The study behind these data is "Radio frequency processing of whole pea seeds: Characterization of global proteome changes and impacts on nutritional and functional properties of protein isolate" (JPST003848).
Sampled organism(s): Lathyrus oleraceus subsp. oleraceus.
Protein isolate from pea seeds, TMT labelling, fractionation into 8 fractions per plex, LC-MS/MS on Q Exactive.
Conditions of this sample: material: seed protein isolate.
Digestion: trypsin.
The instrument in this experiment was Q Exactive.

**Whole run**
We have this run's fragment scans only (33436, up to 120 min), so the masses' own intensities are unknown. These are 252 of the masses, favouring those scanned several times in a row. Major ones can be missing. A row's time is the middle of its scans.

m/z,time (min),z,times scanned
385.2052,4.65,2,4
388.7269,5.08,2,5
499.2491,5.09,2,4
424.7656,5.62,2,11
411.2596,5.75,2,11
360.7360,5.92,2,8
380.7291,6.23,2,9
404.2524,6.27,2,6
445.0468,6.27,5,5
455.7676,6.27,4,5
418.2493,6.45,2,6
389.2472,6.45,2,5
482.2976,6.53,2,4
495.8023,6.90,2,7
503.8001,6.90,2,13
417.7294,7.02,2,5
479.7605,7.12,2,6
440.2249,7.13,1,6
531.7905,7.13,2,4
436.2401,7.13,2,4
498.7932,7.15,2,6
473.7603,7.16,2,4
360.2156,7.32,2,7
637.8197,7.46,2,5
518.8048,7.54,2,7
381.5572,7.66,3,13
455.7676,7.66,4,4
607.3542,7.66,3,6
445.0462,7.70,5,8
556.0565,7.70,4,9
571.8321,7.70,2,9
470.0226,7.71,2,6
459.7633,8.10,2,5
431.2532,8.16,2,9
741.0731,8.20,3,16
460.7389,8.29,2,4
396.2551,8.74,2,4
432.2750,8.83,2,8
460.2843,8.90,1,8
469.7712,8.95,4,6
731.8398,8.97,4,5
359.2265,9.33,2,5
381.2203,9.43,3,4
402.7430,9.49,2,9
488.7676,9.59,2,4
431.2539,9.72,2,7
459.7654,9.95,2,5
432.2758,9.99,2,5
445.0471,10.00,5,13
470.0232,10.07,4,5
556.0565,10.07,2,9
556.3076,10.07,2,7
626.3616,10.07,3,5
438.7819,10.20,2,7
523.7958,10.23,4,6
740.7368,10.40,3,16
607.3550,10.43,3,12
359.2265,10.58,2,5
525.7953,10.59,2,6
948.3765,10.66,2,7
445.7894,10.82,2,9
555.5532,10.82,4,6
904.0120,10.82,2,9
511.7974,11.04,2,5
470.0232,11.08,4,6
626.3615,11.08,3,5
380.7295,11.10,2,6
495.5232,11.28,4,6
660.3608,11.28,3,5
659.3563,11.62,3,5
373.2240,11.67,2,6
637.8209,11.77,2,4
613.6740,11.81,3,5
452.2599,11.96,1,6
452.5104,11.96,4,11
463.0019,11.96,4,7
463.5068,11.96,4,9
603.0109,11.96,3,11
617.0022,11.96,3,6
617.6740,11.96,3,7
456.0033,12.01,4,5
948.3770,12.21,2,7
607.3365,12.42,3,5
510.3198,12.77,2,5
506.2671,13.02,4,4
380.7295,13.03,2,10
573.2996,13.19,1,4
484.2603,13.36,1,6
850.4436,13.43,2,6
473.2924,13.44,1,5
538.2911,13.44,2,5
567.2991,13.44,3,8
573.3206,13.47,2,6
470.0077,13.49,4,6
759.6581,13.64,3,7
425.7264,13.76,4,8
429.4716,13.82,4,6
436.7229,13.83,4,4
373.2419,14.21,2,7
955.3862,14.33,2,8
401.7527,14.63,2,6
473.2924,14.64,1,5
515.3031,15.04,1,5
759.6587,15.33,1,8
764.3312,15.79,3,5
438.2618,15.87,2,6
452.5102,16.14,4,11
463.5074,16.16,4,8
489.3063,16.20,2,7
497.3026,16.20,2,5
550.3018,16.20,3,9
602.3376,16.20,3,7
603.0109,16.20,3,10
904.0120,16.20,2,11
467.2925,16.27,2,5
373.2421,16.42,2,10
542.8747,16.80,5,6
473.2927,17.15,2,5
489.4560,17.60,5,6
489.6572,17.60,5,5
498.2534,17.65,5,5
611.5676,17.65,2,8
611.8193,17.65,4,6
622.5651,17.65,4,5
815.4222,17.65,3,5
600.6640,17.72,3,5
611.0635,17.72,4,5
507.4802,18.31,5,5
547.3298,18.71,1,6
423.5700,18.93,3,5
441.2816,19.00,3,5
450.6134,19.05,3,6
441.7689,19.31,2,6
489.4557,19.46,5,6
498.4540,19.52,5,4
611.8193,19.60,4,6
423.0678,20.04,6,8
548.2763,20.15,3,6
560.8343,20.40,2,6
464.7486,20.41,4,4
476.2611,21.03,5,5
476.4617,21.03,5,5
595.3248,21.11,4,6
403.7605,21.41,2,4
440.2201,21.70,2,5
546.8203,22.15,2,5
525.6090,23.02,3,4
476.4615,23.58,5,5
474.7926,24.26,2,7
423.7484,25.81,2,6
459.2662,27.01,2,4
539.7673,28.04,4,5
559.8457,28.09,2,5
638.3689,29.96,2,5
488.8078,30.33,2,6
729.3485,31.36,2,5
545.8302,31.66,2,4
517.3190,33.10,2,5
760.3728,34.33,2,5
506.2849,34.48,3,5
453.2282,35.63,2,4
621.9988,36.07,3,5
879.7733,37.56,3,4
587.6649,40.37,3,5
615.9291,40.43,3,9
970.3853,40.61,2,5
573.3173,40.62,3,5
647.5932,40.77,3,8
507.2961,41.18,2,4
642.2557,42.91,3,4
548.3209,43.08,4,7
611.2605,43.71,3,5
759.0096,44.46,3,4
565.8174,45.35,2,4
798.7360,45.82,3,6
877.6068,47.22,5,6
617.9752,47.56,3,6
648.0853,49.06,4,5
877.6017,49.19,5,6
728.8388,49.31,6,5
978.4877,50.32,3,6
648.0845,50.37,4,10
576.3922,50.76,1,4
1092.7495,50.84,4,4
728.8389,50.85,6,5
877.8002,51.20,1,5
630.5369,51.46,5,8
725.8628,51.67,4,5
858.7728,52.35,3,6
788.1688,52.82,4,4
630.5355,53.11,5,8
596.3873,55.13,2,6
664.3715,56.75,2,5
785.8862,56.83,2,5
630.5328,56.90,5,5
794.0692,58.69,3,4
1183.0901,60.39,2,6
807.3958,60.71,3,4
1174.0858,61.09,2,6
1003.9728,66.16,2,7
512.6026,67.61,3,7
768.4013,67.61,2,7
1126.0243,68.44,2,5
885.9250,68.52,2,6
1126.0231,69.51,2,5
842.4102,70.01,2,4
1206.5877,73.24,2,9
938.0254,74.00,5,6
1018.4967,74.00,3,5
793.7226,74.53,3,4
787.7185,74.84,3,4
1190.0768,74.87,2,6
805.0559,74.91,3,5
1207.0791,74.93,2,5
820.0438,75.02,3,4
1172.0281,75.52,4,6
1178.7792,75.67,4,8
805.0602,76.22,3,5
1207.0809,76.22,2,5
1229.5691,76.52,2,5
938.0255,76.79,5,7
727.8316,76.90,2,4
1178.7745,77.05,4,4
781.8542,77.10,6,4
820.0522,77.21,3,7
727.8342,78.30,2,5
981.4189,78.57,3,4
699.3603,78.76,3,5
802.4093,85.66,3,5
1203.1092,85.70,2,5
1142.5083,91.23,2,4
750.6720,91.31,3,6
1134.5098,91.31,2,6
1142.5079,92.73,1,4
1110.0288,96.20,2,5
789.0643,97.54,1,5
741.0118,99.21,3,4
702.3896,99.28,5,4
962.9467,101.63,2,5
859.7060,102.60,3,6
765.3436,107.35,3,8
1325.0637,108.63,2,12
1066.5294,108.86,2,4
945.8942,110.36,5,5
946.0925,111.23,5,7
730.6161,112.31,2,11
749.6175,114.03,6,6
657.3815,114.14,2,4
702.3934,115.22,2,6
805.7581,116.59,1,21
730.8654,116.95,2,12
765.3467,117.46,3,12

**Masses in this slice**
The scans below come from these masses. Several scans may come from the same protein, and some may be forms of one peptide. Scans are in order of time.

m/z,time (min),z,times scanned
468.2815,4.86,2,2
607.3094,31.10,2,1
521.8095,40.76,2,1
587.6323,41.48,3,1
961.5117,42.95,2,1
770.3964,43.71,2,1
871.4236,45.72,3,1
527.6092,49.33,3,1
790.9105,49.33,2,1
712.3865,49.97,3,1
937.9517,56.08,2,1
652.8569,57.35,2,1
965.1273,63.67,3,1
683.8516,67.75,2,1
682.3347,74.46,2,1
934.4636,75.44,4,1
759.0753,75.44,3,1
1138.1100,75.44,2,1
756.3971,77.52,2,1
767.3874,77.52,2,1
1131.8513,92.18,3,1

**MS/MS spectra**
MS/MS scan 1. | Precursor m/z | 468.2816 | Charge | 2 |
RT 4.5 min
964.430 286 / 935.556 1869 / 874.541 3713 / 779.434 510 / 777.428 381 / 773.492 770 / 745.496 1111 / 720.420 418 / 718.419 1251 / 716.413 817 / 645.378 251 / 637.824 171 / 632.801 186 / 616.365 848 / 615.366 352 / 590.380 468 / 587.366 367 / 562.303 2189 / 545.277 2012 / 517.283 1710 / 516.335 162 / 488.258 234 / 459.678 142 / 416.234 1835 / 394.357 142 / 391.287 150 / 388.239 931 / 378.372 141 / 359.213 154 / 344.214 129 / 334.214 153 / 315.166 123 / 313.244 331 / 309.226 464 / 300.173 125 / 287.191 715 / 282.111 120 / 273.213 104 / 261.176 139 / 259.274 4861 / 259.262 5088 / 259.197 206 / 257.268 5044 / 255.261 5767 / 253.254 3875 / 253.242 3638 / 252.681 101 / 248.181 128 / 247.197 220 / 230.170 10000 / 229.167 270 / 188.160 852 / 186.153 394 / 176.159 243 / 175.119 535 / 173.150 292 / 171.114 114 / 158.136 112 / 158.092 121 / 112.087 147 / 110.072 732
Top hit: no peptide assigned

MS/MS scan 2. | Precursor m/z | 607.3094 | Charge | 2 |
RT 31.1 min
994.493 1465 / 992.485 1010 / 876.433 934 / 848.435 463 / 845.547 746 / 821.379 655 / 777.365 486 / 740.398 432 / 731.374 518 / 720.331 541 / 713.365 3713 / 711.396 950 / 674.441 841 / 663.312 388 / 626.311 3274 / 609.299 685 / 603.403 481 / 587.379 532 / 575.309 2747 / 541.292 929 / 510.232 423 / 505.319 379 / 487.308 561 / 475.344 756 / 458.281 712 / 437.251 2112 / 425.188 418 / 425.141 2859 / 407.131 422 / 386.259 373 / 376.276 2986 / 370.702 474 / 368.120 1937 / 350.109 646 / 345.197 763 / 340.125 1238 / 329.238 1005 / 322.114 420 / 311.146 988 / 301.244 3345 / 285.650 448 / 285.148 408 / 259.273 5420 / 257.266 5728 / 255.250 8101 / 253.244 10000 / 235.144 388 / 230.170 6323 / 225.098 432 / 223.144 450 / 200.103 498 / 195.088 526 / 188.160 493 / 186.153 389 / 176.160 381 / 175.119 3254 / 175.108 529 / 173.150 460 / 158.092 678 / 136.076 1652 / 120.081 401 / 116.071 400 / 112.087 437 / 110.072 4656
Top hit: [TMT6plex]-VM[Oxidation]EGDYVR - 90%
Source protein: arginase (KIW84_076429, A0A9D4VY69)
Ions assigned:
| m/z | ion |
|---|---|
| 112.087 | immonium R-NH3 |
| 136.076 | immonium Y |
| 158.092 | y(1)-NH3 |
| 175.119 | y(1) |
| 230.170 | intact tag |
| 301.244 | a(1) |
| 329.238 | b(1) |
| 437.251 | y(3) |
| 575.309 | p-CH4SO(2+) |
| 609.299 | y(5) |
| 713.365 | b(5)-CH4SO |
| 720.331 | y(6)-H2O |
| 777.365 | b(5) |
| 821.379 | y(7)-CH4SO |
| 876.433 | b(6)-CH4SO |

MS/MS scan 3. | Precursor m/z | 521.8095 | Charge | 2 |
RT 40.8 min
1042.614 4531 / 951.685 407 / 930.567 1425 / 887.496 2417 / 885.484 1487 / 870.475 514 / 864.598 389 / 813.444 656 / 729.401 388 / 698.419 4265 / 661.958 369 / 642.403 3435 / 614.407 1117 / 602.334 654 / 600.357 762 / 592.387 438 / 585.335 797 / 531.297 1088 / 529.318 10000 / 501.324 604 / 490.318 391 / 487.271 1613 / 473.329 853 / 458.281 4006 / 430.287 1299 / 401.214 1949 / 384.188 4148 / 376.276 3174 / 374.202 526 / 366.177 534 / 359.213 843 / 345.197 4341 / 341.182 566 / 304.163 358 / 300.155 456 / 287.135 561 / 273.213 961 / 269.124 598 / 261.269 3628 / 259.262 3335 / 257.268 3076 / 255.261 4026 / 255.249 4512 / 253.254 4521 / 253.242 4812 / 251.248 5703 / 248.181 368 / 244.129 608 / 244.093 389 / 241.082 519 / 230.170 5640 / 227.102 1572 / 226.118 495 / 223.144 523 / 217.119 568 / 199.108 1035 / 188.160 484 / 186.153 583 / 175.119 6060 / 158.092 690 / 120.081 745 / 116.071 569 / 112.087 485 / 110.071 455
Top hit: [TMT6plex]-DIAIPER - 99%
Source protein: Alpha-galactosidase (KIW84_071543, A0A9D4ZT98)
Ions assigned:
| m/z | ion |
|---|---|
| 112.087 | immonium R-NH3 |
| 158.092 | y(1)-NH3 |
| 175.119 | y(1) |
| 230.170 | intact tag |
| 287.135 | y(2)-NH3 |
| 304.163 | y(2) |
| 345.197 | b(1) |
| 384.188 | y(3)-NH3 |
| 401.214 | y(3) |
| 430.287 | a(2) |
| 458.281 | b(2) |
| 501.324 | a(3) |
| 529.318 | b(3) |
| 585.335 | y(5) |
| 614.407 | a(4) |
| 642.403 | b(4) |
| 698.419 | y(6) |
| 1042.614 | p |

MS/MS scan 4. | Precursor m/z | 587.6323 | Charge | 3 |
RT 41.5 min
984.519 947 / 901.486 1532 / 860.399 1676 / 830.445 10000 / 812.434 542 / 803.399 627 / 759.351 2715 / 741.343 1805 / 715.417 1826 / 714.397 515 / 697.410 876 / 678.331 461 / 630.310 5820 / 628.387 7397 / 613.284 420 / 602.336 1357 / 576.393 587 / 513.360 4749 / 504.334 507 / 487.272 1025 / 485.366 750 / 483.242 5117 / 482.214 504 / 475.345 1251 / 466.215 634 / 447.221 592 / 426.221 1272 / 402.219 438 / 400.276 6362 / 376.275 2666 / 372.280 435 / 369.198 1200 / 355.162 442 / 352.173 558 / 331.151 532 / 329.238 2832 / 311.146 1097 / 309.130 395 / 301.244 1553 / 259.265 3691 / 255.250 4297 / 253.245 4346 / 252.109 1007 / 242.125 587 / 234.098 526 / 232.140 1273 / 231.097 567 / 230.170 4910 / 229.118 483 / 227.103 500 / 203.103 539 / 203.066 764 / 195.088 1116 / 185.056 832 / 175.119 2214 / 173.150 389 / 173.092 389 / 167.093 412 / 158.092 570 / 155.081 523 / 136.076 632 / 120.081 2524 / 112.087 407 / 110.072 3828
Top hit: [TMT6plex]-VALDSDATEFGGHGR - 99%
Source protein: 1,4-alpha-glucan-branching enzyme 1, chloroplastic/amyloplastic (KIW84_050322, A0A9D4WIV8)
Ions assigned:
| m/z | ion |
|---|---|
| 110.072 | immonium H |
| 112.087 | immonium R-NH3 |
| 120.081 | immonium F |
| 155.081 | internal-AT-H2O |
| 158.092 | y(1)-NH3 |
| 167.093 | internal-GH-CO |
| 173.092 | internal-AT |
| 175.119 | y(1) |
| 185.056 | internal-DS-H2O |
| 195.088 | internal-GH |
| 203.066 | internal-DS |
| 203.103 | internal-TE-CO |
| 229.118 | internal-LD |
| 230.170 | intact tag |
| 231.097 | internal-TE |
| 232.140 | y(2) |
| 242.125 | y(5)(2+) |
| 252.109 | internal-GGH |
| 301.244 | a(1) |
| 309.130 | internal-GGHG |
| 329.238 | b(1) |
| 352.173 | y(3)-NH3 |
| 369.198 | y(3) |
| 372.280 | a(2) |
| 400.276 | b(2) |
| 426.221 | y(4) |
| 483.242 | y(5) |
| 485.366 | a(3) |
| 513.360 | b(3) |
| 613.284 | y(6)-NH3 |
| 628.387 | b(4) |
| 630.310 | y(6) |
| 697.410 | b(5)-H2O |
| 715.417 | b(5) |
| 741.343 | y(7)-H2O |
| 759.351 | y(7) |
| 812.434 | b(6)-H2O |
| 830.445 | b(6) |
| 860.399 | y(8) |
| 901.486 | b(7) |
| 984.519 | b(8)-H2O |

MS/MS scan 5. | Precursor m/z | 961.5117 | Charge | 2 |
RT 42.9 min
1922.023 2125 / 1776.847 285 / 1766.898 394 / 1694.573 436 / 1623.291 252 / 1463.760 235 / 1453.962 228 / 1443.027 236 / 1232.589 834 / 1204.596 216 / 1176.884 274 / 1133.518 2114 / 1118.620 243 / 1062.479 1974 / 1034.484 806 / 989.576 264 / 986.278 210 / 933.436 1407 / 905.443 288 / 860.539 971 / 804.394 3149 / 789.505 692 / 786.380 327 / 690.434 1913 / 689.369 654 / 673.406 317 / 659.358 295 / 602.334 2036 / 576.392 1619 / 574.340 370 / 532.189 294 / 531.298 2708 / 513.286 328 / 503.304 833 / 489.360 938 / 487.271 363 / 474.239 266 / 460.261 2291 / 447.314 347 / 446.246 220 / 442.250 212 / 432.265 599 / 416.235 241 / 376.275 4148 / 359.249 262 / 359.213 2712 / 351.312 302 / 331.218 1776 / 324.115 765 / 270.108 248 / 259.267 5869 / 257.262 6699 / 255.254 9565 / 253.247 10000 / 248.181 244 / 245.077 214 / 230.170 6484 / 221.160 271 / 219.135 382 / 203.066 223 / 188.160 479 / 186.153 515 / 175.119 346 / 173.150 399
Top hit: unidentified

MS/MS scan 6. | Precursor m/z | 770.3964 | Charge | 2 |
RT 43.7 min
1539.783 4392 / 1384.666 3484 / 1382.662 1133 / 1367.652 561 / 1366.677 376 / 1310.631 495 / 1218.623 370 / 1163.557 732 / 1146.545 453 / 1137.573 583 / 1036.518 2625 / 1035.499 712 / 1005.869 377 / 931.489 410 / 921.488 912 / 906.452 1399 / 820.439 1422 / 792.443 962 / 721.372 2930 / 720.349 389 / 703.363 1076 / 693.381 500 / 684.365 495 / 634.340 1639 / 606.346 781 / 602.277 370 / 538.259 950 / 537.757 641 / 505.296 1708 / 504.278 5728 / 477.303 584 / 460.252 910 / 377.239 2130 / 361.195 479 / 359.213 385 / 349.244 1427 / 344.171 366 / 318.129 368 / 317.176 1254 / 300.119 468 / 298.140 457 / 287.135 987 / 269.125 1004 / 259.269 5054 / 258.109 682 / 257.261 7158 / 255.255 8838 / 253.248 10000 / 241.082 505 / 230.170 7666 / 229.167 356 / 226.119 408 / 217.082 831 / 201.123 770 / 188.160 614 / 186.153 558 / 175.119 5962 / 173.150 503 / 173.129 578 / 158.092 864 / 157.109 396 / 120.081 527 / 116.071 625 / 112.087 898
Top hit: [TMT6plex]-FQESVTDTVER - 99%
Source protein: argininosuccinate lyase (KIW84_051596, A0A9D5AG87)
Ions assigned:
| m/z | ion |
|---|---|
| 112.087 | immonium R-NH3 |
| 120.081 | immonium F |
| 157.109 | y(1)-H2O |
| 158.092 | y(1)-NH3 |
| 175.119 | y(1) |
| 230.170 | intact tag |
| 287.135 | y(2)-NH3 |
| 300.119 | internal-TDT-H2O |
| 318.129 | internal-TDT |
| 349.244 | a(1) |
| 377.239 | b(1) |
| 477.303 | a(2) |
| 504.278 | y(4) |
| 505.296 | b(2) |
| 602.277 | y(5)-NH3 |
| 606.346 | a(3) |
| 634.340 | b(3) |
| 693.381 | a(4) |
| 703.363 | b(4)-H2O |
| 720.349 | y(6) |
| 721.372 | b(4) |
| 792.443 | a(5) |
| 820.439 | b(5) |
| 906.452 | y(8) |
| 921.488 | b(6) |
| 1035.499 | y(9) |
| 1036.518 | b(7) |
| 1163.557 | y(10) |
| 1218.623 | b(9)-H2O |
| 1539.783 | p |

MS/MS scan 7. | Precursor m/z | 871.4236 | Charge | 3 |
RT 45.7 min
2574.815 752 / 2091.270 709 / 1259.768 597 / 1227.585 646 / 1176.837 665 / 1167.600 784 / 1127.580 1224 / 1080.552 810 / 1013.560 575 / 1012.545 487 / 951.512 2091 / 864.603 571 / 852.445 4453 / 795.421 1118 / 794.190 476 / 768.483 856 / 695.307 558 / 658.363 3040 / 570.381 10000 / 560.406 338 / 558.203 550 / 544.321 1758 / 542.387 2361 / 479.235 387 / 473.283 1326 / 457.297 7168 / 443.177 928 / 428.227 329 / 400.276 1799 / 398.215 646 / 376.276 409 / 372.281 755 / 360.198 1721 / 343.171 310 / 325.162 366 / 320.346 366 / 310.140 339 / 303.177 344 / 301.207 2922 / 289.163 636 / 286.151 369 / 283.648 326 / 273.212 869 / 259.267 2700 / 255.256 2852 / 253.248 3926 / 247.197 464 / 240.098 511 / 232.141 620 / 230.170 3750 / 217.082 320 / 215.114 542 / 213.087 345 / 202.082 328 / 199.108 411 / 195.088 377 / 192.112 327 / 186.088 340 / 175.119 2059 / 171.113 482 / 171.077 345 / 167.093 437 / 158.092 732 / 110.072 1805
Top hit: [TMT6plex]-AVGLPTEDDM[Oxidation]GNSEVGHNALGAGR - 99%
Source protein: 2,3-bisphosphoglycerate-independent phosphoglycerate mutase (KIW84_033850, A0A9D5B3P8)
Ions assigned:
| m/z | ion |
|---|---|
| 110.072 | immonium H |
| 158.092 | y(1)-NH3 |
| 167.093 | internal-GH-CO |
| 171.113 | internal-GL |
| 175.119 | y(1) |
| 186.088 | internal-NA |
| 195.088 | internal-GH |
| 199.108 | internal-PT |
| 202.082 | internal-NS |
| 215.114 | y(2)-NH3 |
| 217.082 | internal-SE |
| 230.170 | intact tag |
| 232.141 | y(2) |
| 273.212 | a(1) |
| 286.151 | y(3)-NH3 |
| 301.207 | b(1) |
| 303.177 | y(3) |
| 343.171 | y(4)-NH3 |
| 360.198 | y(4) |
| 372.281 | a(2) |
| 398.215 | y(8)(2+) |
| 400.276 | b(2) |
| 443.177 | internal-PTED |
| 457.297 | b(3) |
| 473.283 | y(5) |
| 542.387 | a(4) |
| 544.321 | y(6) |
| 558.203 | internal-PTEDD |
| 570.381 | b(4) |
| 658.363 | y(7) |
| 768.483 | b(6) |
| 795.421 | y(8) |
| 852.445 | y(9) |
| 951.512 | y(10) |
| 1012.545 | b(8) |
| 1080.552 | y(11) |
| 1127.580 | b(9) |

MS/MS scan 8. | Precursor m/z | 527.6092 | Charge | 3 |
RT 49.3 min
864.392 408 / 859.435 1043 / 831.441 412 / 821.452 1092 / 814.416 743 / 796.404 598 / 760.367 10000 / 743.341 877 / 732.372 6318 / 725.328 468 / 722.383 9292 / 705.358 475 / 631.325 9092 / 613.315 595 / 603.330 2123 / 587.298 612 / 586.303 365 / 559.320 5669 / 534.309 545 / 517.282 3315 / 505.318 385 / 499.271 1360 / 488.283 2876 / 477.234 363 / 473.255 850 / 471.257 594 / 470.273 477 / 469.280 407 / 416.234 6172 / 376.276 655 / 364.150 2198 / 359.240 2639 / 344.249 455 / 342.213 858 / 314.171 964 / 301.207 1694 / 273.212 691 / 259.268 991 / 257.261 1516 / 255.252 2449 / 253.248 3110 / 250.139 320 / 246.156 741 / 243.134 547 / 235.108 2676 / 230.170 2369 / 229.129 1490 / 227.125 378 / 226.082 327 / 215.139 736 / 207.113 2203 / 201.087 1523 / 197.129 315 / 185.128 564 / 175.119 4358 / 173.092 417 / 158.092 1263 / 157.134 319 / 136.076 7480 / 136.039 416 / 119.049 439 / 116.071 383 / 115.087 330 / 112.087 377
Top hit: [TMT6plex]-ADTNEVYAELAR - 99%
Source protein: Alpha-galactosidase (KIW84_033899, A0A9D4XZU2)
Ions assigned:
| m/z | ion |
|---|---|
| 112.087 | immonium R-NH3 |
| 136.076 | immonium Y |
| 157.134 | internal-LA-CO |
| 158.092 | y(1)-NH3 |
| 173.092 | internal-AE-CO |
| 175.119 | y(1) |
| 185.128 | internal-LA |
| 201.087 | internal-AE |
| 207.113 | internal-YA-CO |
| 215.139 | internal-EL-CO |
| 229.129 | y(2)-NH3 |
| 230.170 | intact tag |
| 235.108 | internal-YA |
| 243.134 | internal-EL |
| 246.156 | y(2) |
| 273.212 | a(1) |
| 301.207 | b(1) |
| 314.171 | internal-AEL |
| 342.213 | y(3)-NH3 |
| 359.240 | y(3) |
| 364.150 | internal-YAE |
| 416.234 | b(2) |
| 470.273 | y(4)-H2O |
| 471.257 | y(4)-NH3 |
| 477.234 | internal-YAEL |
| 488.283 | y(4) |
| 499.271 | b(3)-H2O |
| 517.282 | b(3) |
| 559.320 | y(5) |
| 603.330 | a(4) |
| 613.315 | b(4)-H2O |
| 631.325 | b(4) |
| 705.358 | y(6)-NH3 |
| 722.383 | y(6) |
| 732.372 | a(5) |
| 743.341 | b(5)-NH3 |
| 760.367 | b(5) |
| 821.452 | y(7) |
| 831.441 | a(6) |
| 859.435 | b(6) |

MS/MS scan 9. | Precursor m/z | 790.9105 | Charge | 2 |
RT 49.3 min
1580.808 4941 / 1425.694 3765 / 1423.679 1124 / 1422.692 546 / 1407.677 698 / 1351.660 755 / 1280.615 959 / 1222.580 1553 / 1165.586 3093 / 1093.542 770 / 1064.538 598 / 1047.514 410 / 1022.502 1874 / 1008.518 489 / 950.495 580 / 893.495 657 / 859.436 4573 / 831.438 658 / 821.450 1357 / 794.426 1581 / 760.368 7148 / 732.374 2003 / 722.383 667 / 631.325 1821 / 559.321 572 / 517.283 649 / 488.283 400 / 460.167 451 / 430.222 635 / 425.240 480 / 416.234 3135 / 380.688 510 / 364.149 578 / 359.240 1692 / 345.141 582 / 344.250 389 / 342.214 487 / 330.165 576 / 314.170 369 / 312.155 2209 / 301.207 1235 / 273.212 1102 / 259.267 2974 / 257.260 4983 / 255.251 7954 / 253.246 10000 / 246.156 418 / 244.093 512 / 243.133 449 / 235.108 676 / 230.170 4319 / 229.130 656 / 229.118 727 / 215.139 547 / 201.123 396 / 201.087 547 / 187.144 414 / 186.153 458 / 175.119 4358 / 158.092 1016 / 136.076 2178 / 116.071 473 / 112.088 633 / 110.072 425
The same neutral mass as scan 8, at another charge and at about the same time. The peaks in common include that scan's b(6), y(1), y(2), y(3), y(4), y(5), y(6) and y(7).
Top hit: [TMT6plex]-ADTNEVYAELAR - 99%
Source protein: Alpha-galactosidase (KIW84_033899, A0A9D4XZU2)
Ions assigned:
| m/z | ion |
|---|---|
| 112.088 | immonium R-NH3 |
| 136.076 | immonium Y |
| 158.092 | y(1)-NH3 |
| 175.119 | y(1) |
| 201.087 | internal-AE |
| 201.123 | internal-EV-CO |
| 215.139 | internal-EL-CO |
| 229.118 | internal-EV |
| 229.130 | y(2)-NH3 |
| 230.170 | intact tag |
| 235.108 | internal-YA |
| 243.133 | internal-EL |
| 244.093 | internal-NE |
| 246.156 | y(2) |
| 273.212 | a(1) |
| 301.207 | b(1) |
| 314.170 | internal-AEL |
| 342.214 | y(3)-NH3 |
| 345.141 | internal-TNE |
| 359.240 | y(3) |
| 364.149 | internal-YAE |
| 416.234 | b(2) |
| 460.167 | internal-DTNE |
| 488.283 | y(4) |
| 517.283 | b(3) |
| 559.321 | y(5) |
| 631.325 | b(4) |
| 722.383 | y(6) |
| 732.374 | a(5) |
| 760.368 | b(5) |
| 821.450 | y(7) |
| 831.438 | a(6) |
| 859.436 | b(6) |
| 950.495 | y(8) |
| 1022.502 | b(7) |
| 1047.514 | y(9)-NH3 |
| 1064.538 | y(9) |
| 1093.542 | b(8) |
| 1165.586 | y(10) |
| 1222.580 | b(9) |
| 1280.615 | y(11) |
| 1580.808 | p |

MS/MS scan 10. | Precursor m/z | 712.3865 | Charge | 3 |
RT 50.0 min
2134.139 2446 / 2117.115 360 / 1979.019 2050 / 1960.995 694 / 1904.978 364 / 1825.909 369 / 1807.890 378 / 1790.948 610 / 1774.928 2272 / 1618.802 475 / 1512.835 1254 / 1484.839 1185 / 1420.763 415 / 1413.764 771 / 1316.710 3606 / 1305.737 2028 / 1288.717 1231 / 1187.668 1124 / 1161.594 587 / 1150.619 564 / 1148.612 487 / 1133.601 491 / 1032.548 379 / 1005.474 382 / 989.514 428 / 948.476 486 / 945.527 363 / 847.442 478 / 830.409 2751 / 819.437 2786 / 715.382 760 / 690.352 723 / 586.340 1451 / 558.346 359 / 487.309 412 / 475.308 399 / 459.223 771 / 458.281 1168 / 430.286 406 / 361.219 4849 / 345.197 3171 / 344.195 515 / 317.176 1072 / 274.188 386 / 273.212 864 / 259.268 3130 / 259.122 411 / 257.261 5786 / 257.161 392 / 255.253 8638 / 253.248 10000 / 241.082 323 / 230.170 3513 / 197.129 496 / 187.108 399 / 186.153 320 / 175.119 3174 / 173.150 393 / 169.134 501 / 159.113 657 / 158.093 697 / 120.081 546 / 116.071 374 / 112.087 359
Top hit: [TMT6plex]-DLQEDK[TMT6plex]EPVFDSVR - 99%
Source protein: argininosuccinate lyase (KIW84_051596, A0A9D5AG87)
Ions assigned:
| m/z | ion |
|---|---|
| 112.087 | immonium R-NH3 |
| 120.081 | immonium F |
| 158.093 | y(1)-NH3 |
| 159.113 | internal-SV-CO |
| 169.134 | internal-PV-CO |
| 175.119 | y(1) |
| 187.108 | internal-SV |
| 197.129 | internal-PV |
| 230.170 | intact tag |
| 257.161 | y(2)-NH3 |
| 274.188 | y(2) |
| 344.195 | y(3)-NH3 |
| 345.197 | b(1) |
| 361.219 | y(3) |
| 430.286 | a(2) |
| 458.281 | b(2) |
| 459.223 | y(4)-NH3 |
| 487.309 | internal-K[TMT6plex]E |
| 558.346 | a(3) |
| 586.340 | b(3) |
| 715.382 | b(4) |
| 819.437 | y(7) |
| 830.409 | b(5) |
| 948.476 | y(8) |
| 1187.668 | b(6) |
| 1288.717 | y(9)-NH3 |
| 1305.737 | y(9) |
| 1316.710 | b(7) |
| 1413.764 | b(8) |
| 1420.763 | y(10) |
| 1484.839 | a(9) |
| 1512.835 | b(9) |
| 1774.928 | b(11) |
| 1790.948 | y(13) |

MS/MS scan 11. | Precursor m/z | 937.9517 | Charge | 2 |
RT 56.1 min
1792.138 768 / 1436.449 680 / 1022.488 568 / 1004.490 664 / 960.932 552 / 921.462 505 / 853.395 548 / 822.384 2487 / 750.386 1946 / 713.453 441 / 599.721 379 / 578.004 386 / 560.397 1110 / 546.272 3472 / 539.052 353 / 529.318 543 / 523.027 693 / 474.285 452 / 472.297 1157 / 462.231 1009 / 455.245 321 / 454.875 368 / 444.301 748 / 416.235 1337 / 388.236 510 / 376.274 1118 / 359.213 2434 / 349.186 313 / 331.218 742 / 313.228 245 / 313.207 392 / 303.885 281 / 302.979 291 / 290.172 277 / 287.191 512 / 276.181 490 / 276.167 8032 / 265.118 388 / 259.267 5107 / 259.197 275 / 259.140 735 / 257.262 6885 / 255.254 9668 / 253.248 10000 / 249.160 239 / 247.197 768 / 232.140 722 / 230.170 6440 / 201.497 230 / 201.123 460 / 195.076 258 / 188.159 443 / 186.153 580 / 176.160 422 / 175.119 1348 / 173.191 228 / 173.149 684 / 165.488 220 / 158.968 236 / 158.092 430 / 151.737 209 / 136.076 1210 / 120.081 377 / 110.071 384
Top hit: [TMT6plex]-GSGDFEVTYLDADTR - 99%
Source protein: Plastid-lipid-associated protein 6 (KIW84_063637, A0A9D5A532)
Ions assigned:
| m/z | ion |
|---|---|
| 120.081 | immonium F |
| 136.076 | immonium Y |
| 158.092 | y(1)-NH3 |
| 175.119 | y(1) |
| 230.170 | intact tag |
| 259.140 | y(2)-NH3 |
| 259.197 | a(1) |
| 276.167 | y(2) |
| 287.191 | b(1) |
| 462.231 | y(4) |
| 546.272 | b(4) |
| 822.384 | b(6) |
| 1004.490 | b(8)-H2O |

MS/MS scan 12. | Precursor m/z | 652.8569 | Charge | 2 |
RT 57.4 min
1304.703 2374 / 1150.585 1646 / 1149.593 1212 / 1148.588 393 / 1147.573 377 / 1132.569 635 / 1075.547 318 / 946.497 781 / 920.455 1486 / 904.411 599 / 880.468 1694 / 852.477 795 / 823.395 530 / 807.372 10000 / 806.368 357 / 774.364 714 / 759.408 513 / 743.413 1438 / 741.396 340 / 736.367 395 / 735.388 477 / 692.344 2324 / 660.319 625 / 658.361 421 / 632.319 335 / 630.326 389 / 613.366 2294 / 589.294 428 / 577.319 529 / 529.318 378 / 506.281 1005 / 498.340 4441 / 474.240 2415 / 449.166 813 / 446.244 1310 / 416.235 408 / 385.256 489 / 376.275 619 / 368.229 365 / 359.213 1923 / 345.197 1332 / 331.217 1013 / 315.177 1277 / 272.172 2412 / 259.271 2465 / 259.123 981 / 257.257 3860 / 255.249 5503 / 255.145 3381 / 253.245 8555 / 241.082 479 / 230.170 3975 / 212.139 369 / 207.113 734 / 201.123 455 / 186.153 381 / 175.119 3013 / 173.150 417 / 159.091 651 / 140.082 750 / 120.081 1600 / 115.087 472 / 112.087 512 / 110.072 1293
Top hit: [TMT6plex]-EFADDILPR - 99%
Source protein: 1,4-alpha-glucan-branching enzyme 1, chloroplastic/amyloplastic (KIW84_050322, A0A9D4WIV8)
Ions assigned:
| m/z | ion |
|---|---|
| 112.087 | immonium R-NH3 |
| 120.081 | immonium F |
| 175.119 | y(1) |
| 230.170 | intact tag |
| 255.145 | y(2)-NH3 |
| 272.172 | y(2) |
| 331.217 | a(1) |
| 359.213 | b(1) |
| 368.229 | y(3)-NH3 |
| 385.256 | y(3) |
| 449.166 | internal-FADD |
| 498.340 | y(4) |
| 506.281 | b(2) |
| 577.319 | b(3) |
| 613.366 | y(5) |
| 692.344 | b(4) |
| 807.372 | b(5) |
| 920.455 | b(6) |
| 946.497 | y(8) |
| 1304.703 | p |
Apparently also in the isolation window: [TMT6plex]-DEWNENLSFEEGVR (3+, m/z 651.65): b(2) 474.240, y(5) 589.294, b(3) 660.319, y(6) 736.367, b(4) 774.364, y(7) 823.395

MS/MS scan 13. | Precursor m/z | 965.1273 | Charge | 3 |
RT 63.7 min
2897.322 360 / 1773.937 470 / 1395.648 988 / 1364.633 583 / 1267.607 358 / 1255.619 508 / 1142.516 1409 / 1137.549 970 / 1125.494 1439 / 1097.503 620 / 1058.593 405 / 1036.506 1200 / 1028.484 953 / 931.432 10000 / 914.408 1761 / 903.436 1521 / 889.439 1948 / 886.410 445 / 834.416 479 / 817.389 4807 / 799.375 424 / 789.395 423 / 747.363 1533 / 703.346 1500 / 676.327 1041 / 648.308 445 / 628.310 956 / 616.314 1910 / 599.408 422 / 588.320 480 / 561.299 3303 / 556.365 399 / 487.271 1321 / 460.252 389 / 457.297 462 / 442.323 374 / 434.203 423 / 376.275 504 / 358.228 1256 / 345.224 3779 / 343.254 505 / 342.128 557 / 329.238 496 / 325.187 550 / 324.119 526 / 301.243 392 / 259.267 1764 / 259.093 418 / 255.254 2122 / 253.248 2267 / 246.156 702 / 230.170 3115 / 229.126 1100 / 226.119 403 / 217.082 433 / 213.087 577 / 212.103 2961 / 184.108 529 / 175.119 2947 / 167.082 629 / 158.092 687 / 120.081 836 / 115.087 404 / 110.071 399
Top hit: [TMT6plex]-QEESNNPNLGSVEETFAAADTDVAR - 99%
Source protein: 1,4-alpha-glucan-branching enzyme 1, chloroplastic/amyloplastic (KIW84_050322, A0A9D4WIV8)
Ions assigned:
| m/z | ion |
|---|---|
| 120.081 | immonium F |
| 158.092 | y(1)-NH3 |
| 175.119 | y(1) |
| 184.108 | internal-NP-CO |
| 212.103 | internal-NP |
| 217.082 | internal-ES |
| 230.170 | intact tag |
| 246.156 | y(2) |
| 259.093 | internal-EE |
| 325.187 | internal-PNL |
| 345.224 | y(3) |
| 358.228 | b(1) |
| 460.252 | y(4) |
| 487.271 | b(2) |
| 561.299 | y(5) |
| 588.320 | a(3) |
| 616.314 | b(3) |
| 676.327 | y(6) |
| 703.346 | b(4) |
| 747.363 | y(7) |
| 789.395 | a(5) |
| 799.375 | b(5)-H2O |
| 817.389 | b(5) |
| 889.439 | y(9) |
| 903.436 | a(6) |
| 914.408 | b(6)-NH3 |
| 931.432 | b(6) |
| 1028.484 | b(7) |
| 1036.506 | y(10) |
| 1125.494 | b(8)-NH3 |
| 1137.549 | y(11) |
| 1255.619 | b(9) |
| 1395.648 | y(13) |

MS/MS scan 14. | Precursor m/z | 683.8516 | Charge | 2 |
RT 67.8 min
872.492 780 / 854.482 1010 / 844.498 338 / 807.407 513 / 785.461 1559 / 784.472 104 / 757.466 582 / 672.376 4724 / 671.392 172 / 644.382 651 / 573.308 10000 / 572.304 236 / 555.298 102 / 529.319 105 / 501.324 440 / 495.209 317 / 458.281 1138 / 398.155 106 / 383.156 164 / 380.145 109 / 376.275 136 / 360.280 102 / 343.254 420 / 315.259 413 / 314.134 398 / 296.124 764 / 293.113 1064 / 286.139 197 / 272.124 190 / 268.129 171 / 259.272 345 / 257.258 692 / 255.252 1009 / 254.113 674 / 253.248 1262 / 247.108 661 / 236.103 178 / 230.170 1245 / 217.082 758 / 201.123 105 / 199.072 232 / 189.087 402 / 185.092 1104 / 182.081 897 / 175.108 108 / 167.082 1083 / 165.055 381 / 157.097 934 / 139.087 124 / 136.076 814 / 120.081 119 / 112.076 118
Top hit: [TMT6plex]-IDDVISPSEY - 99%
Source protein: T-complex protein 1 subunit epsilon (KIW84_052782, A0A9D4WQZ2)
Ions assigned:
| m/z | ion |
|---|---|
| 136.076 | immonium Y |
| 157.097 | internal-SP-CO |
| 167.082 | internal-SP-H2O |
| 182.081 | y(1) |
| 185.092 | internal-SP |
| 189.087 | internal-SE-CO |
| 199.072 | internal-SE-H2O |
| 201.123 | internal-IS |
| 217.082 | internal-SE |
| 230.170 | intact tag |
| 254.113 | internal-SPS-H2O |
| 272.124 | internal-SPS |
| 293.113 | y(2)-H2O |
| 296.124 | internal-PSE-H2O |
| 314.134 | internal-PSE |
| 315.259 | a(1) |
| 343.254 | b(1) |
| 380.145 | y(3)-H2O |
| 398.155 | y(3) |
| 458.281 | b(2) |
| 495.209 | y(4) |
| 555.298 | b(3)-H2O |
| 573.308 | b(3) |
| 644.382 | a(4) |
| 672.376 | b(4) |
| 757.466 | a(5) |
| 785.461 | b(5) |
| 844.498 | a(6) |
| 854.482 | b(6)-H2O |
| 872.492 | b(6) |

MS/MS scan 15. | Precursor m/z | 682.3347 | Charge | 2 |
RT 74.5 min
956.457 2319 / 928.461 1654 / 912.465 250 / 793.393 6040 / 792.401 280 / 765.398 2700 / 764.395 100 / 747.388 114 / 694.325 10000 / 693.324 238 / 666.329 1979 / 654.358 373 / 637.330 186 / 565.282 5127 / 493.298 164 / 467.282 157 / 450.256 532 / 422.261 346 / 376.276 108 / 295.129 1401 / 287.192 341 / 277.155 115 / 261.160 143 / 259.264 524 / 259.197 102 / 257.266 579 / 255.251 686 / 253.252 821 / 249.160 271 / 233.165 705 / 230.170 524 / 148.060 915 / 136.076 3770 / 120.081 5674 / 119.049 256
Top hit: [TMT6plex]-GYDEVYLFE - 99%
Source protein: folate gamma-glutamyl hydrolase (KIW84_056597, A0A9D4X0Z7)
Ions assigned:
| m/z | ion |
|---|---|
| 120.081 | immonium F |
| 136.076 | immonium Y |
| 148.060 | y(1) |
| 230.170 | intact tag |
| 233.165 | internal-LF-CO |
| 249.160 | internal-YL-CO |
| 259.197 | a(1) |
| 261.160 | internal-LF |
| 277.155 | internal-YL |
| 287.192 | b(1) |
| 295.129 | y(2) |
| 422.261 | a(2) |
| 450.256 | b(2) |
| 565.282 | b(3) |
| 666.329 | a(4) |
| 694.325 | b(4) |
| 765.398 | a(5) |
| 793.393 | b(5) |
| 928.461 | a(6) |
| 956.457 | b(6) |

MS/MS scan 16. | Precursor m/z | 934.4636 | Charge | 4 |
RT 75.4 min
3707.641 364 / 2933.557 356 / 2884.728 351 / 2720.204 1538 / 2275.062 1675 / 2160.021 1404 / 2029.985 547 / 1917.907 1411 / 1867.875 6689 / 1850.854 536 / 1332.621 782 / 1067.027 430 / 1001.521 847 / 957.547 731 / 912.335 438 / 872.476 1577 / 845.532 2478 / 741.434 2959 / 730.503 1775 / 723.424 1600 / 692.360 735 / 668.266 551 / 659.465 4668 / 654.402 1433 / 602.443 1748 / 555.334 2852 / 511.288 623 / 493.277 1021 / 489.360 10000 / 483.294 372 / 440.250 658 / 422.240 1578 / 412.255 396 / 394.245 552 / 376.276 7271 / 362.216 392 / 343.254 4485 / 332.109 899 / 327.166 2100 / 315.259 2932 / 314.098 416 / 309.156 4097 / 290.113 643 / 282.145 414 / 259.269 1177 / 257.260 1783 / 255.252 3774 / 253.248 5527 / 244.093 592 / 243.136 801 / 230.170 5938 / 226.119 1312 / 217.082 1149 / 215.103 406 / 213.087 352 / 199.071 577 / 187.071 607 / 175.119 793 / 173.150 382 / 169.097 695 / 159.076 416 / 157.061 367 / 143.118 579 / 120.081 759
Top hit: [TMT6plex]-IPDVSMESEDSNLDRIEDNSEDAVDAGILK[TMT6plex] - 99%
Source protein: 1,4-alpha-glucan-branching enzyme 1, chloroplastic/amyloplastic (KIW84_050322, A0A9D4WIV8)
Ions assigned:
| m/z | ion |
|---|---|
| 159.076 | internal-DA-CO |
| 187.071 | internal-DA |
| 199.071 | internal-ES-H2O |
| 213.087 | internal-PD |
| 215.103 | internal-DV |
| 217.082 | internal-ES |
| 230.170 | intact tag |
| 243.136 | internal-IE |
| 244.093 | internal-DAG |
| 314.098 | internal-SED-H2O |
| 315.259 | a(1) |
| 332.109 | internal-SED |
| 343.254 | b(1) |
| 376.276 | y(1) |
| 489.360 | y(2) |
| 555.334 | b(3) |
| 602.443 | y(3) |
| 654.402 | b(4) |
| 659.465 | y(4) |
| 723.424 | b(5)-H2O |
| 730.503 | y(5) |
| 741.434 | b(5) |
| 845.532 | y(6) |
| 872.476 | b(6) |
| 1001.521 | b(7) |
| 1332.621 | b(10) |
| 1917.907 | b(15) |
| 2160.021 | b(17) |
| 2275.062 | b(18) |
| 2720.204 | b(22) |

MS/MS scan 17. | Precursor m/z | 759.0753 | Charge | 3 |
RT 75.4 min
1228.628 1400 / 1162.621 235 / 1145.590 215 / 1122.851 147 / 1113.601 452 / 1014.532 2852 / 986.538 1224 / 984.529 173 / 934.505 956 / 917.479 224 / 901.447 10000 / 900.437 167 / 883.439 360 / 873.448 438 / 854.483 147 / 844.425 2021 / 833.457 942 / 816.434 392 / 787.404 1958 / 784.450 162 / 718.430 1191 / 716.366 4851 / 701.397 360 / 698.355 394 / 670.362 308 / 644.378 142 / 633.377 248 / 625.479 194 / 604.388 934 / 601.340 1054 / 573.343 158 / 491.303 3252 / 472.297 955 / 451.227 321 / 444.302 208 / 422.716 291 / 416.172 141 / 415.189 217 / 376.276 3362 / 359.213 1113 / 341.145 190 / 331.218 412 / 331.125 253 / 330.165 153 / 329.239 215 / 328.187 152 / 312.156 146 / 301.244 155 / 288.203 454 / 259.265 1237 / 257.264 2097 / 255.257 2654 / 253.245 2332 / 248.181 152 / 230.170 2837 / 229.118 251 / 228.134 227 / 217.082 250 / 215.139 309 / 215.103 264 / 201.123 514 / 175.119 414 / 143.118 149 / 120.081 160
Top hit: [TMT6plex]-ELEDAGGLVDLTDNLDK[TMT6plex] - 99%
Source protein: Plastid-lipid-associated protein 6 (KIW84_063637, A0A9D5A532)
Ions assigned:
| m/z | ion |
|---|---|
| 201.123 | internal-DL-CO |
| 215.103 | internal-VD |
| 215.139 | internal-LT |
| 217.082 | internal-TD |
| 228.134 | internal-NL |
| 229.118 | internal-DL |
| 230.170 | intact tag |
| 312.156 | internal-DLT-H2O |
| 328.187 | internal-LVD |
| 330.165 | internal-DLT |
| 331.125 | internal-TDN |
| 331.218 | a(1) |
| 359.213 | b(1) |
| 376.276 | y(1) |
| 444.302 | a(2) |
| 472.297 | b(2) |
| 491.303 | y(2) |
| 573.343 | a(3) |
| 601.340 | b(3) |
| 604.388 | y(3) |
| 698.355 | b(4)-H2O |
| 701.397 | y(4)-NH3 |
| 716.366 | b(4) |
| 718.430 | y(4) |
| 787.404 | b(5) |
| 816.434 | y(5)-NH3 |
| 833.457 | y(5) |
| 844.425 | b(6) |
| 873.448 | a(7) |
| 883.439 | b(7)-H2O |
| 901.447 | b(7) |
| 917.479 | y(6)-NH3 |
| 934.505 | y(6) |
| 986.538 | a(8) |
| 1014.532 | b(8) |
| 1113.601 | b(9) |
| 1145.590 | y(8)-NH3 |
| 1162.621 | y(8) |
| 1228.628 | b(10) |

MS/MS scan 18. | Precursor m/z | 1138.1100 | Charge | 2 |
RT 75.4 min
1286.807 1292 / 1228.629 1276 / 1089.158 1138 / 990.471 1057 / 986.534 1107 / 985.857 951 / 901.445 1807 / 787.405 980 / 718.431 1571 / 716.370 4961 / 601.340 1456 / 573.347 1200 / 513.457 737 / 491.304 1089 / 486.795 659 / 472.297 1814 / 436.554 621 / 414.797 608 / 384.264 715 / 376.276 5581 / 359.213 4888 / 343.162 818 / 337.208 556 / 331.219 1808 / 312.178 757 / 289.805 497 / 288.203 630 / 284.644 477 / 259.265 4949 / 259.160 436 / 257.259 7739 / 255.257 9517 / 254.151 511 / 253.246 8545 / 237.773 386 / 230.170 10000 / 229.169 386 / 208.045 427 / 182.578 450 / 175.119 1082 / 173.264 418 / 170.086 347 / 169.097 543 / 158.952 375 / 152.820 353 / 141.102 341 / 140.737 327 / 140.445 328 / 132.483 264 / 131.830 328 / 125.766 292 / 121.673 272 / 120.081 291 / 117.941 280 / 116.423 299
Same neutral mass as scan 17, at another charge and at about the same time. The peaks in common include that scan's b(3), b(4), b(5), b(7), b(10), y(1), y(2) and y(4).
Top hit: [TMT6plex]-ELEDAGGLVDLTDNLDK[TMT6plex] - 99%
Source protein: Plastid-lipid-associated protein 6 (KIW84_063637, A0A9D5A532)
Ions assigned:
| m/z | ion |
|---|---|
| 230.170 | intact tag |
| 331.219 | a(1) |
| 343.162 | internal-DNL |
| 359.213 | b(1) |
| 376.276 | y(1) |
| 472.297 | b(2) |
| 491.304 | y(2) |
| 573.347 | a(3) |
| 601.340 | b(3) |
| 716.370 | b(4) |
| 718.431 | y(4) |
| 787.405 | b(5) |
| 901.445 | b(7) |
| 1228.629 | b(10) |

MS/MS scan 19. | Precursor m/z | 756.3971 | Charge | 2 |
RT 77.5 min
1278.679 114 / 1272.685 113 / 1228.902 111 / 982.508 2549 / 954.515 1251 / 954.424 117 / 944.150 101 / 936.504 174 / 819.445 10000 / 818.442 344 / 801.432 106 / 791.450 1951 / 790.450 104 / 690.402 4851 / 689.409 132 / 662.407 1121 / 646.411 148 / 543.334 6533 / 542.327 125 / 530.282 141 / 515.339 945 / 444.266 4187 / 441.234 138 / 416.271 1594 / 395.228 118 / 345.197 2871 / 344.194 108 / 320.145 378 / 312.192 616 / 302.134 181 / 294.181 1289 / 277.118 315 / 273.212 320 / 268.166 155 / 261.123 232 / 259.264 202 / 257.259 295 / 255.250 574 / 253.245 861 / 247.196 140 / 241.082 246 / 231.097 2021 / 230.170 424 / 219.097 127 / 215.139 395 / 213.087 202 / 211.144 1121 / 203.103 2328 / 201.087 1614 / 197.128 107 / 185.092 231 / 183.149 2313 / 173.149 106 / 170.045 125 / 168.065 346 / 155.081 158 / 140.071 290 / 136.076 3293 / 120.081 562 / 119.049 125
Top hit: [TMT6plex]-DVVFEYPITEA - 99%
Source protein: 40S ribosomal protein S7 (KIW84_011020, A0A9D4YMG3)
Ions assigned:
| m/z | ion |
|---|---|
| 120.081 | immonium F |
| 136.076 | immonium Y |
| 183.149 | internal-PI-CO |
| 197.128 | internal-IT-H2O |
| 201.087 | y(2)-H2O |
| 203.103 | internal-TE-CO |
| 211.144 | internal-PI |
| 213.087 | internal-TE-H2O |
| 215.139 | internal-IT |
| 219.097 | y(2) |
| 230.170 | intact tag |
| 231.097 | internal-TE |
| 261.123 | internal-YP |
| 277.118 | internal-FE |
| 294.181 | internal-PIT-H2O |
| 302.134 | y(3)-H2O |
| 312.192 | internal-PIT |
| 320.145 | y(3) |
| 345.197 | b(1) |
| 416.271 | a(2) |
| 441.234 | internal-PITE |
| 444.266 | b(2) |
| 515.339 | a(3) |
| 530.282 | y(5) |
| 543.334 | b(3) |
| 662.407 | a(4) |
| 690.402 | b(4) |
| 791.450 | a(5) |
| 801.432 | b(5)-H2O |
| 819.445 | b(5) |
| 954.515 | a(6) |
| 982.508 | b(6) |

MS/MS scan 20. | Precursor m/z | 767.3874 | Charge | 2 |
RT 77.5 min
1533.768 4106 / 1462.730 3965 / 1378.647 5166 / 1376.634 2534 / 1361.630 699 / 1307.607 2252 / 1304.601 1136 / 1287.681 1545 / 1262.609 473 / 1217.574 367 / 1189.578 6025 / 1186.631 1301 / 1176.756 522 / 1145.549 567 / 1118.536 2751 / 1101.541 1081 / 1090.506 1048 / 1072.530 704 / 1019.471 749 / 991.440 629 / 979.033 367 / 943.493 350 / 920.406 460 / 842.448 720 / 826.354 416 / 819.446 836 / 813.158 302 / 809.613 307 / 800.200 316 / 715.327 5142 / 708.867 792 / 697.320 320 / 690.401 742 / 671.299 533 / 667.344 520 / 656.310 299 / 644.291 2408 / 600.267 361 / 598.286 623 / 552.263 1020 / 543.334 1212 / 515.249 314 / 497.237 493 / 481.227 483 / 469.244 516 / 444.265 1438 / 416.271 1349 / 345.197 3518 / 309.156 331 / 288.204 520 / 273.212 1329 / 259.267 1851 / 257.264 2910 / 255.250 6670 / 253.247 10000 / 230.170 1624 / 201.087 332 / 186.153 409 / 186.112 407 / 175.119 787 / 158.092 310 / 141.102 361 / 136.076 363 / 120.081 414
Compared with scan 19, this peptide measures about 21.98 Da heavier. Shared peaks include that scan's b(1), b(2), b(3), b(4) and b(5). Moved by the same mass: that scan's y(5) to 552.263.
Top hit: [TMT6plex]-DVVFEYPITEA with a sodium ion in place of a proton (+21.982 Da) (unlocalised) - 90%
Source protein: 40S ribosomal protein S7 (KIW84_011020, A0A9D4YMG3)
Ions assigned:
| m/z | ion |
|---|---|
| 120.081 | immonium F |
| 136.076 | immonium Y |
| 230.170 | intact tag |
| 345.197 | b(1) |
| 416.271 | a(2) |
| 444.265 | b(2) |
| 543.334 | b(3) |
| 552.263 | y(5) |
| 690.401 | b(4) |
| 697.320 | y(6)-H2O |
| 715.327 | y(6) |
| 819.446 | b(5) |
| 826.354 | y(7)-H2O |
| 991.440 | y(8) |
| 1090.506 | y(9) |
| 1189.578 | y(10) |
| 1533.768 | p |

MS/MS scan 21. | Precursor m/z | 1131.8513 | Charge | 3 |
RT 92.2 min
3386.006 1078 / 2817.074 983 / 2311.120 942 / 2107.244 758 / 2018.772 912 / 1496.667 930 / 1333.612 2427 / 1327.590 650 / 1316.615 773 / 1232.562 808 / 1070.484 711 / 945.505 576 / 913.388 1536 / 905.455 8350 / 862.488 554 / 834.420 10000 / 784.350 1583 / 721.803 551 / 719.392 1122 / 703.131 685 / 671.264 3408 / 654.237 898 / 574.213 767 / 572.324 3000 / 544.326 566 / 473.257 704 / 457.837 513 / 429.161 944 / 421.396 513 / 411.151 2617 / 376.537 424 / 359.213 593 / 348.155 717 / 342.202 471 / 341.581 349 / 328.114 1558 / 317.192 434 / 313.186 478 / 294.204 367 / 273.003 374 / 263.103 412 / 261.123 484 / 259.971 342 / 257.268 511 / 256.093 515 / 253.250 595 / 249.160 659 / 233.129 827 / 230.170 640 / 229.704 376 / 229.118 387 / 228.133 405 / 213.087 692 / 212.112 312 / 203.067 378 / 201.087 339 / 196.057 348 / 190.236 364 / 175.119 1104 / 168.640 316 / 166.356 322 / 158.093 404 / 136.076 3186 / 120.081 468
Top hit: [+229.1629]-ENVFDAPDDTYILDSAEEAGVELPYSC[+45.9877]R - 90%
Source protein: Ferredoxin (KIW84_066201, A0A9D5A8B9)
Ions assigned:
| m/z | ion |
|---|---|
| 120.081 | immonium F |
| 136.076 | immonium Y |
| 158.093 | y(1)-NH3 |
| 175.119 | y(1) |
| 201.087 | internal-AE |
| 203.067 | internal-DS |
| 213.087 | internal-PD |
| 228.133 | internal-AGV |
| 229.118 | internal-LD |
| 230.170 | intact tag |
| 233.129 | internal-PY-CO |
| 261.123 | internal-PY |
| 263.103 | internal-FD |
| 328.114 | internal-PDD |
| 342.202 | internal-ILD |
| 348.155 | internal-PYS |
| 359.213 | b(1) |
| 411.151 | y(3) |
| 429.161 | internal-PDDT |
| 473.257 | b(2) |
| 544.326 | a(3) |
| 572.324 | b(3) |
| 574.213 | y(4) |
| 654.237 | y(5)-NH3 |
| 671.264 | y(5) |
| 719.392 | b(4) |
| 784.350 | y(6) |
| 834.420 | b(5) |
| 905.455 | b(6) |
| 913.388 | y(7) |
| 1232.562 | b(9) |
| 1333.612 | b(10) |
| 1496.667 | b(11) |

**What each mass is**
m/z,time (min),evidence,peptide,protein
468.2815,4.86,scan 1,unlabelled,-
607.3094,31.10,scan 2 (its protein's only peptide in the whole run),[TMT6plex]-VM[Oxidation]EGDYVR,arginase (A0A9D4VY69) (rests on one peptide)
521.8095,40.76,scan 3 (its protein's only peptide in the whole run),[TMT6plex]-DIAIPER,Alpha-galactosidase (A0A9D4ZT98) (rests on one peptide)
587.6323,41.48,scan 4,[TMT6plex]-VALDSDATEFGGHGR,"1,4-alpha-glucan-branching enzyme 1, chloroplastic/amyloplastic (A0A9D4WIV8)"
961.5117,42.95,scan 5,unlabelled,-
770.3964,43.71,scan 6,[TMT6plex]-FQESVTDTVER,argininosuccinate lyase (A0A9D5AG87)
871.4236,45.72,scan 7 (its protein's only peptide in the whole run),[TMT6plex]-AVGLPTEDDM[Oxidation]GNSEVGHNALGAGR,"2,3-bisphosphoglycerate-independent phosphoglycerate mutase (A0A9D5B3P8) (rests on one peptide)"
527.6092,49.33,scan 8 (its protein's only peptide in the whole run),[TMT6plex]-ADTNEVYAELAR,Alpha-galactosidase (A0A9D4XZU2) (rests on one peptide)
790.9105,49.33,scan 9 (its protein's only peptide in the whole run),[TMT6plex]-ADTNEVYAELAR,Alpha-galactosidase (A0A9D4XZU2) (rests on one peptide)
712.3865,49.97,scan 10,[TMT6plex]-DLQEDK[TMT6plex]EPVFDSVR,argininosuccinate lyase (A0A9D5AG87)
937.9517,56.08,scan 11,[TMT6plex]-GSGDFEVTYLDADTR,Plastid-lipid-associated protein 6 (A0A9D5A532)
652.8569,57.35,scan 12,[TMT6plex]-EFADDILPR,"1,4-alpha-glucan-branching enzyme 1, chloroplastic/amyloplastic (A0A9D4WIV8)"
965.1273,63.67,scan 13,[TMT6plex]-QEESNNPNLGSVEETFAAADTDVAR,"1,4-alpha-glucan-branching enzyme 1, chloroplastic/amyloplastic (A0A9D4WIV8)"
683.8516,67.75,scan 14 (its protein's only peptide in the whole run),[TMT6plex]-IDDVISPSEY,T-complex protein 1 subunit epsilon (A0A9D4WQZ2) (rests on one peptide)
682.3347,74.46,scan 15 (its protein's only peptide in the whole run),[TMT6plex]-GYDEVYLFE,folate gamma-glutamyl hydrolase (A0A9D4X0Z7) (rests on one peptide)
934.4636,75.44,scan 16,[TMT6plex]-IPDVSMESEDSNLDRIEDNSEDAVDAGILK[TMT6plex],"1,4-alpha-glucan-branching enzyme 1, chloroplastic/amyloplastic (A0A9D4WIV8)"
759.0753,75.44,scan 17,[TMT6plex]-ELEDAGGLVDLTDNLDK[TMT6plex],Plastid-lipid-associated protein 6 (A0A9D5A532)
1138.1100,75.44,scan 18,[TMT6plex]-ELEDAGGLVDLTDNLDK[TMT6plex],Plastid-lipid-associated protein 6 (A0A9D5A532)
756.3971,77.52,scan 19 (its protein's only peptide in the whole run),[TMT6plex]-DVVFEYPITEA,40S ribosomal protein S7 (A0A9D4YMG3) (rests on one peptide)
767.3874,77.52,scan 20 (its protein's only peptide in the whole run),"[TMT6plex]-DVVFEYPITEA plus a sodium ion in place of a proton (+21.982 Da), site not determined",40S ribosomal protein S7 (A0A9D4YMG3) (rests on one peptide)
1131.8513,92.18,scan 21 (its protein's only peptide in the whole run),[+229.1629]-ENVFDAPDDTYILDSAEEAGVELPYSC[+45.9877]R,Ferredoxin (A0A9D5A8B9) (rests on one peptide)

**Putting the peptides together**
- Scans 4, 12, 13 and 16: 4 peptides of 1,4-alpha-glucan-branching enzyme 1, chloroplastic/amyloplastic (KIW84_050322, A0A9D4WIV8). These scans cover residues 284-292, 717-731 and 779-833 of its 849 residues.
- Scans 6 and 10: 2 peptides of argininosuccinate lyase (KIW84_051596, A0A9D5AG87). These scans cover residues 83-93 and 394-407 of its 533 residues.
- Scans 11, 17 and 18: 2 peptides of Plastid-lipid-associated protein 6 (KIW84_063637, A0A9D5A532). These scans cover residues 106-122 and 243-257 of its 272 residues.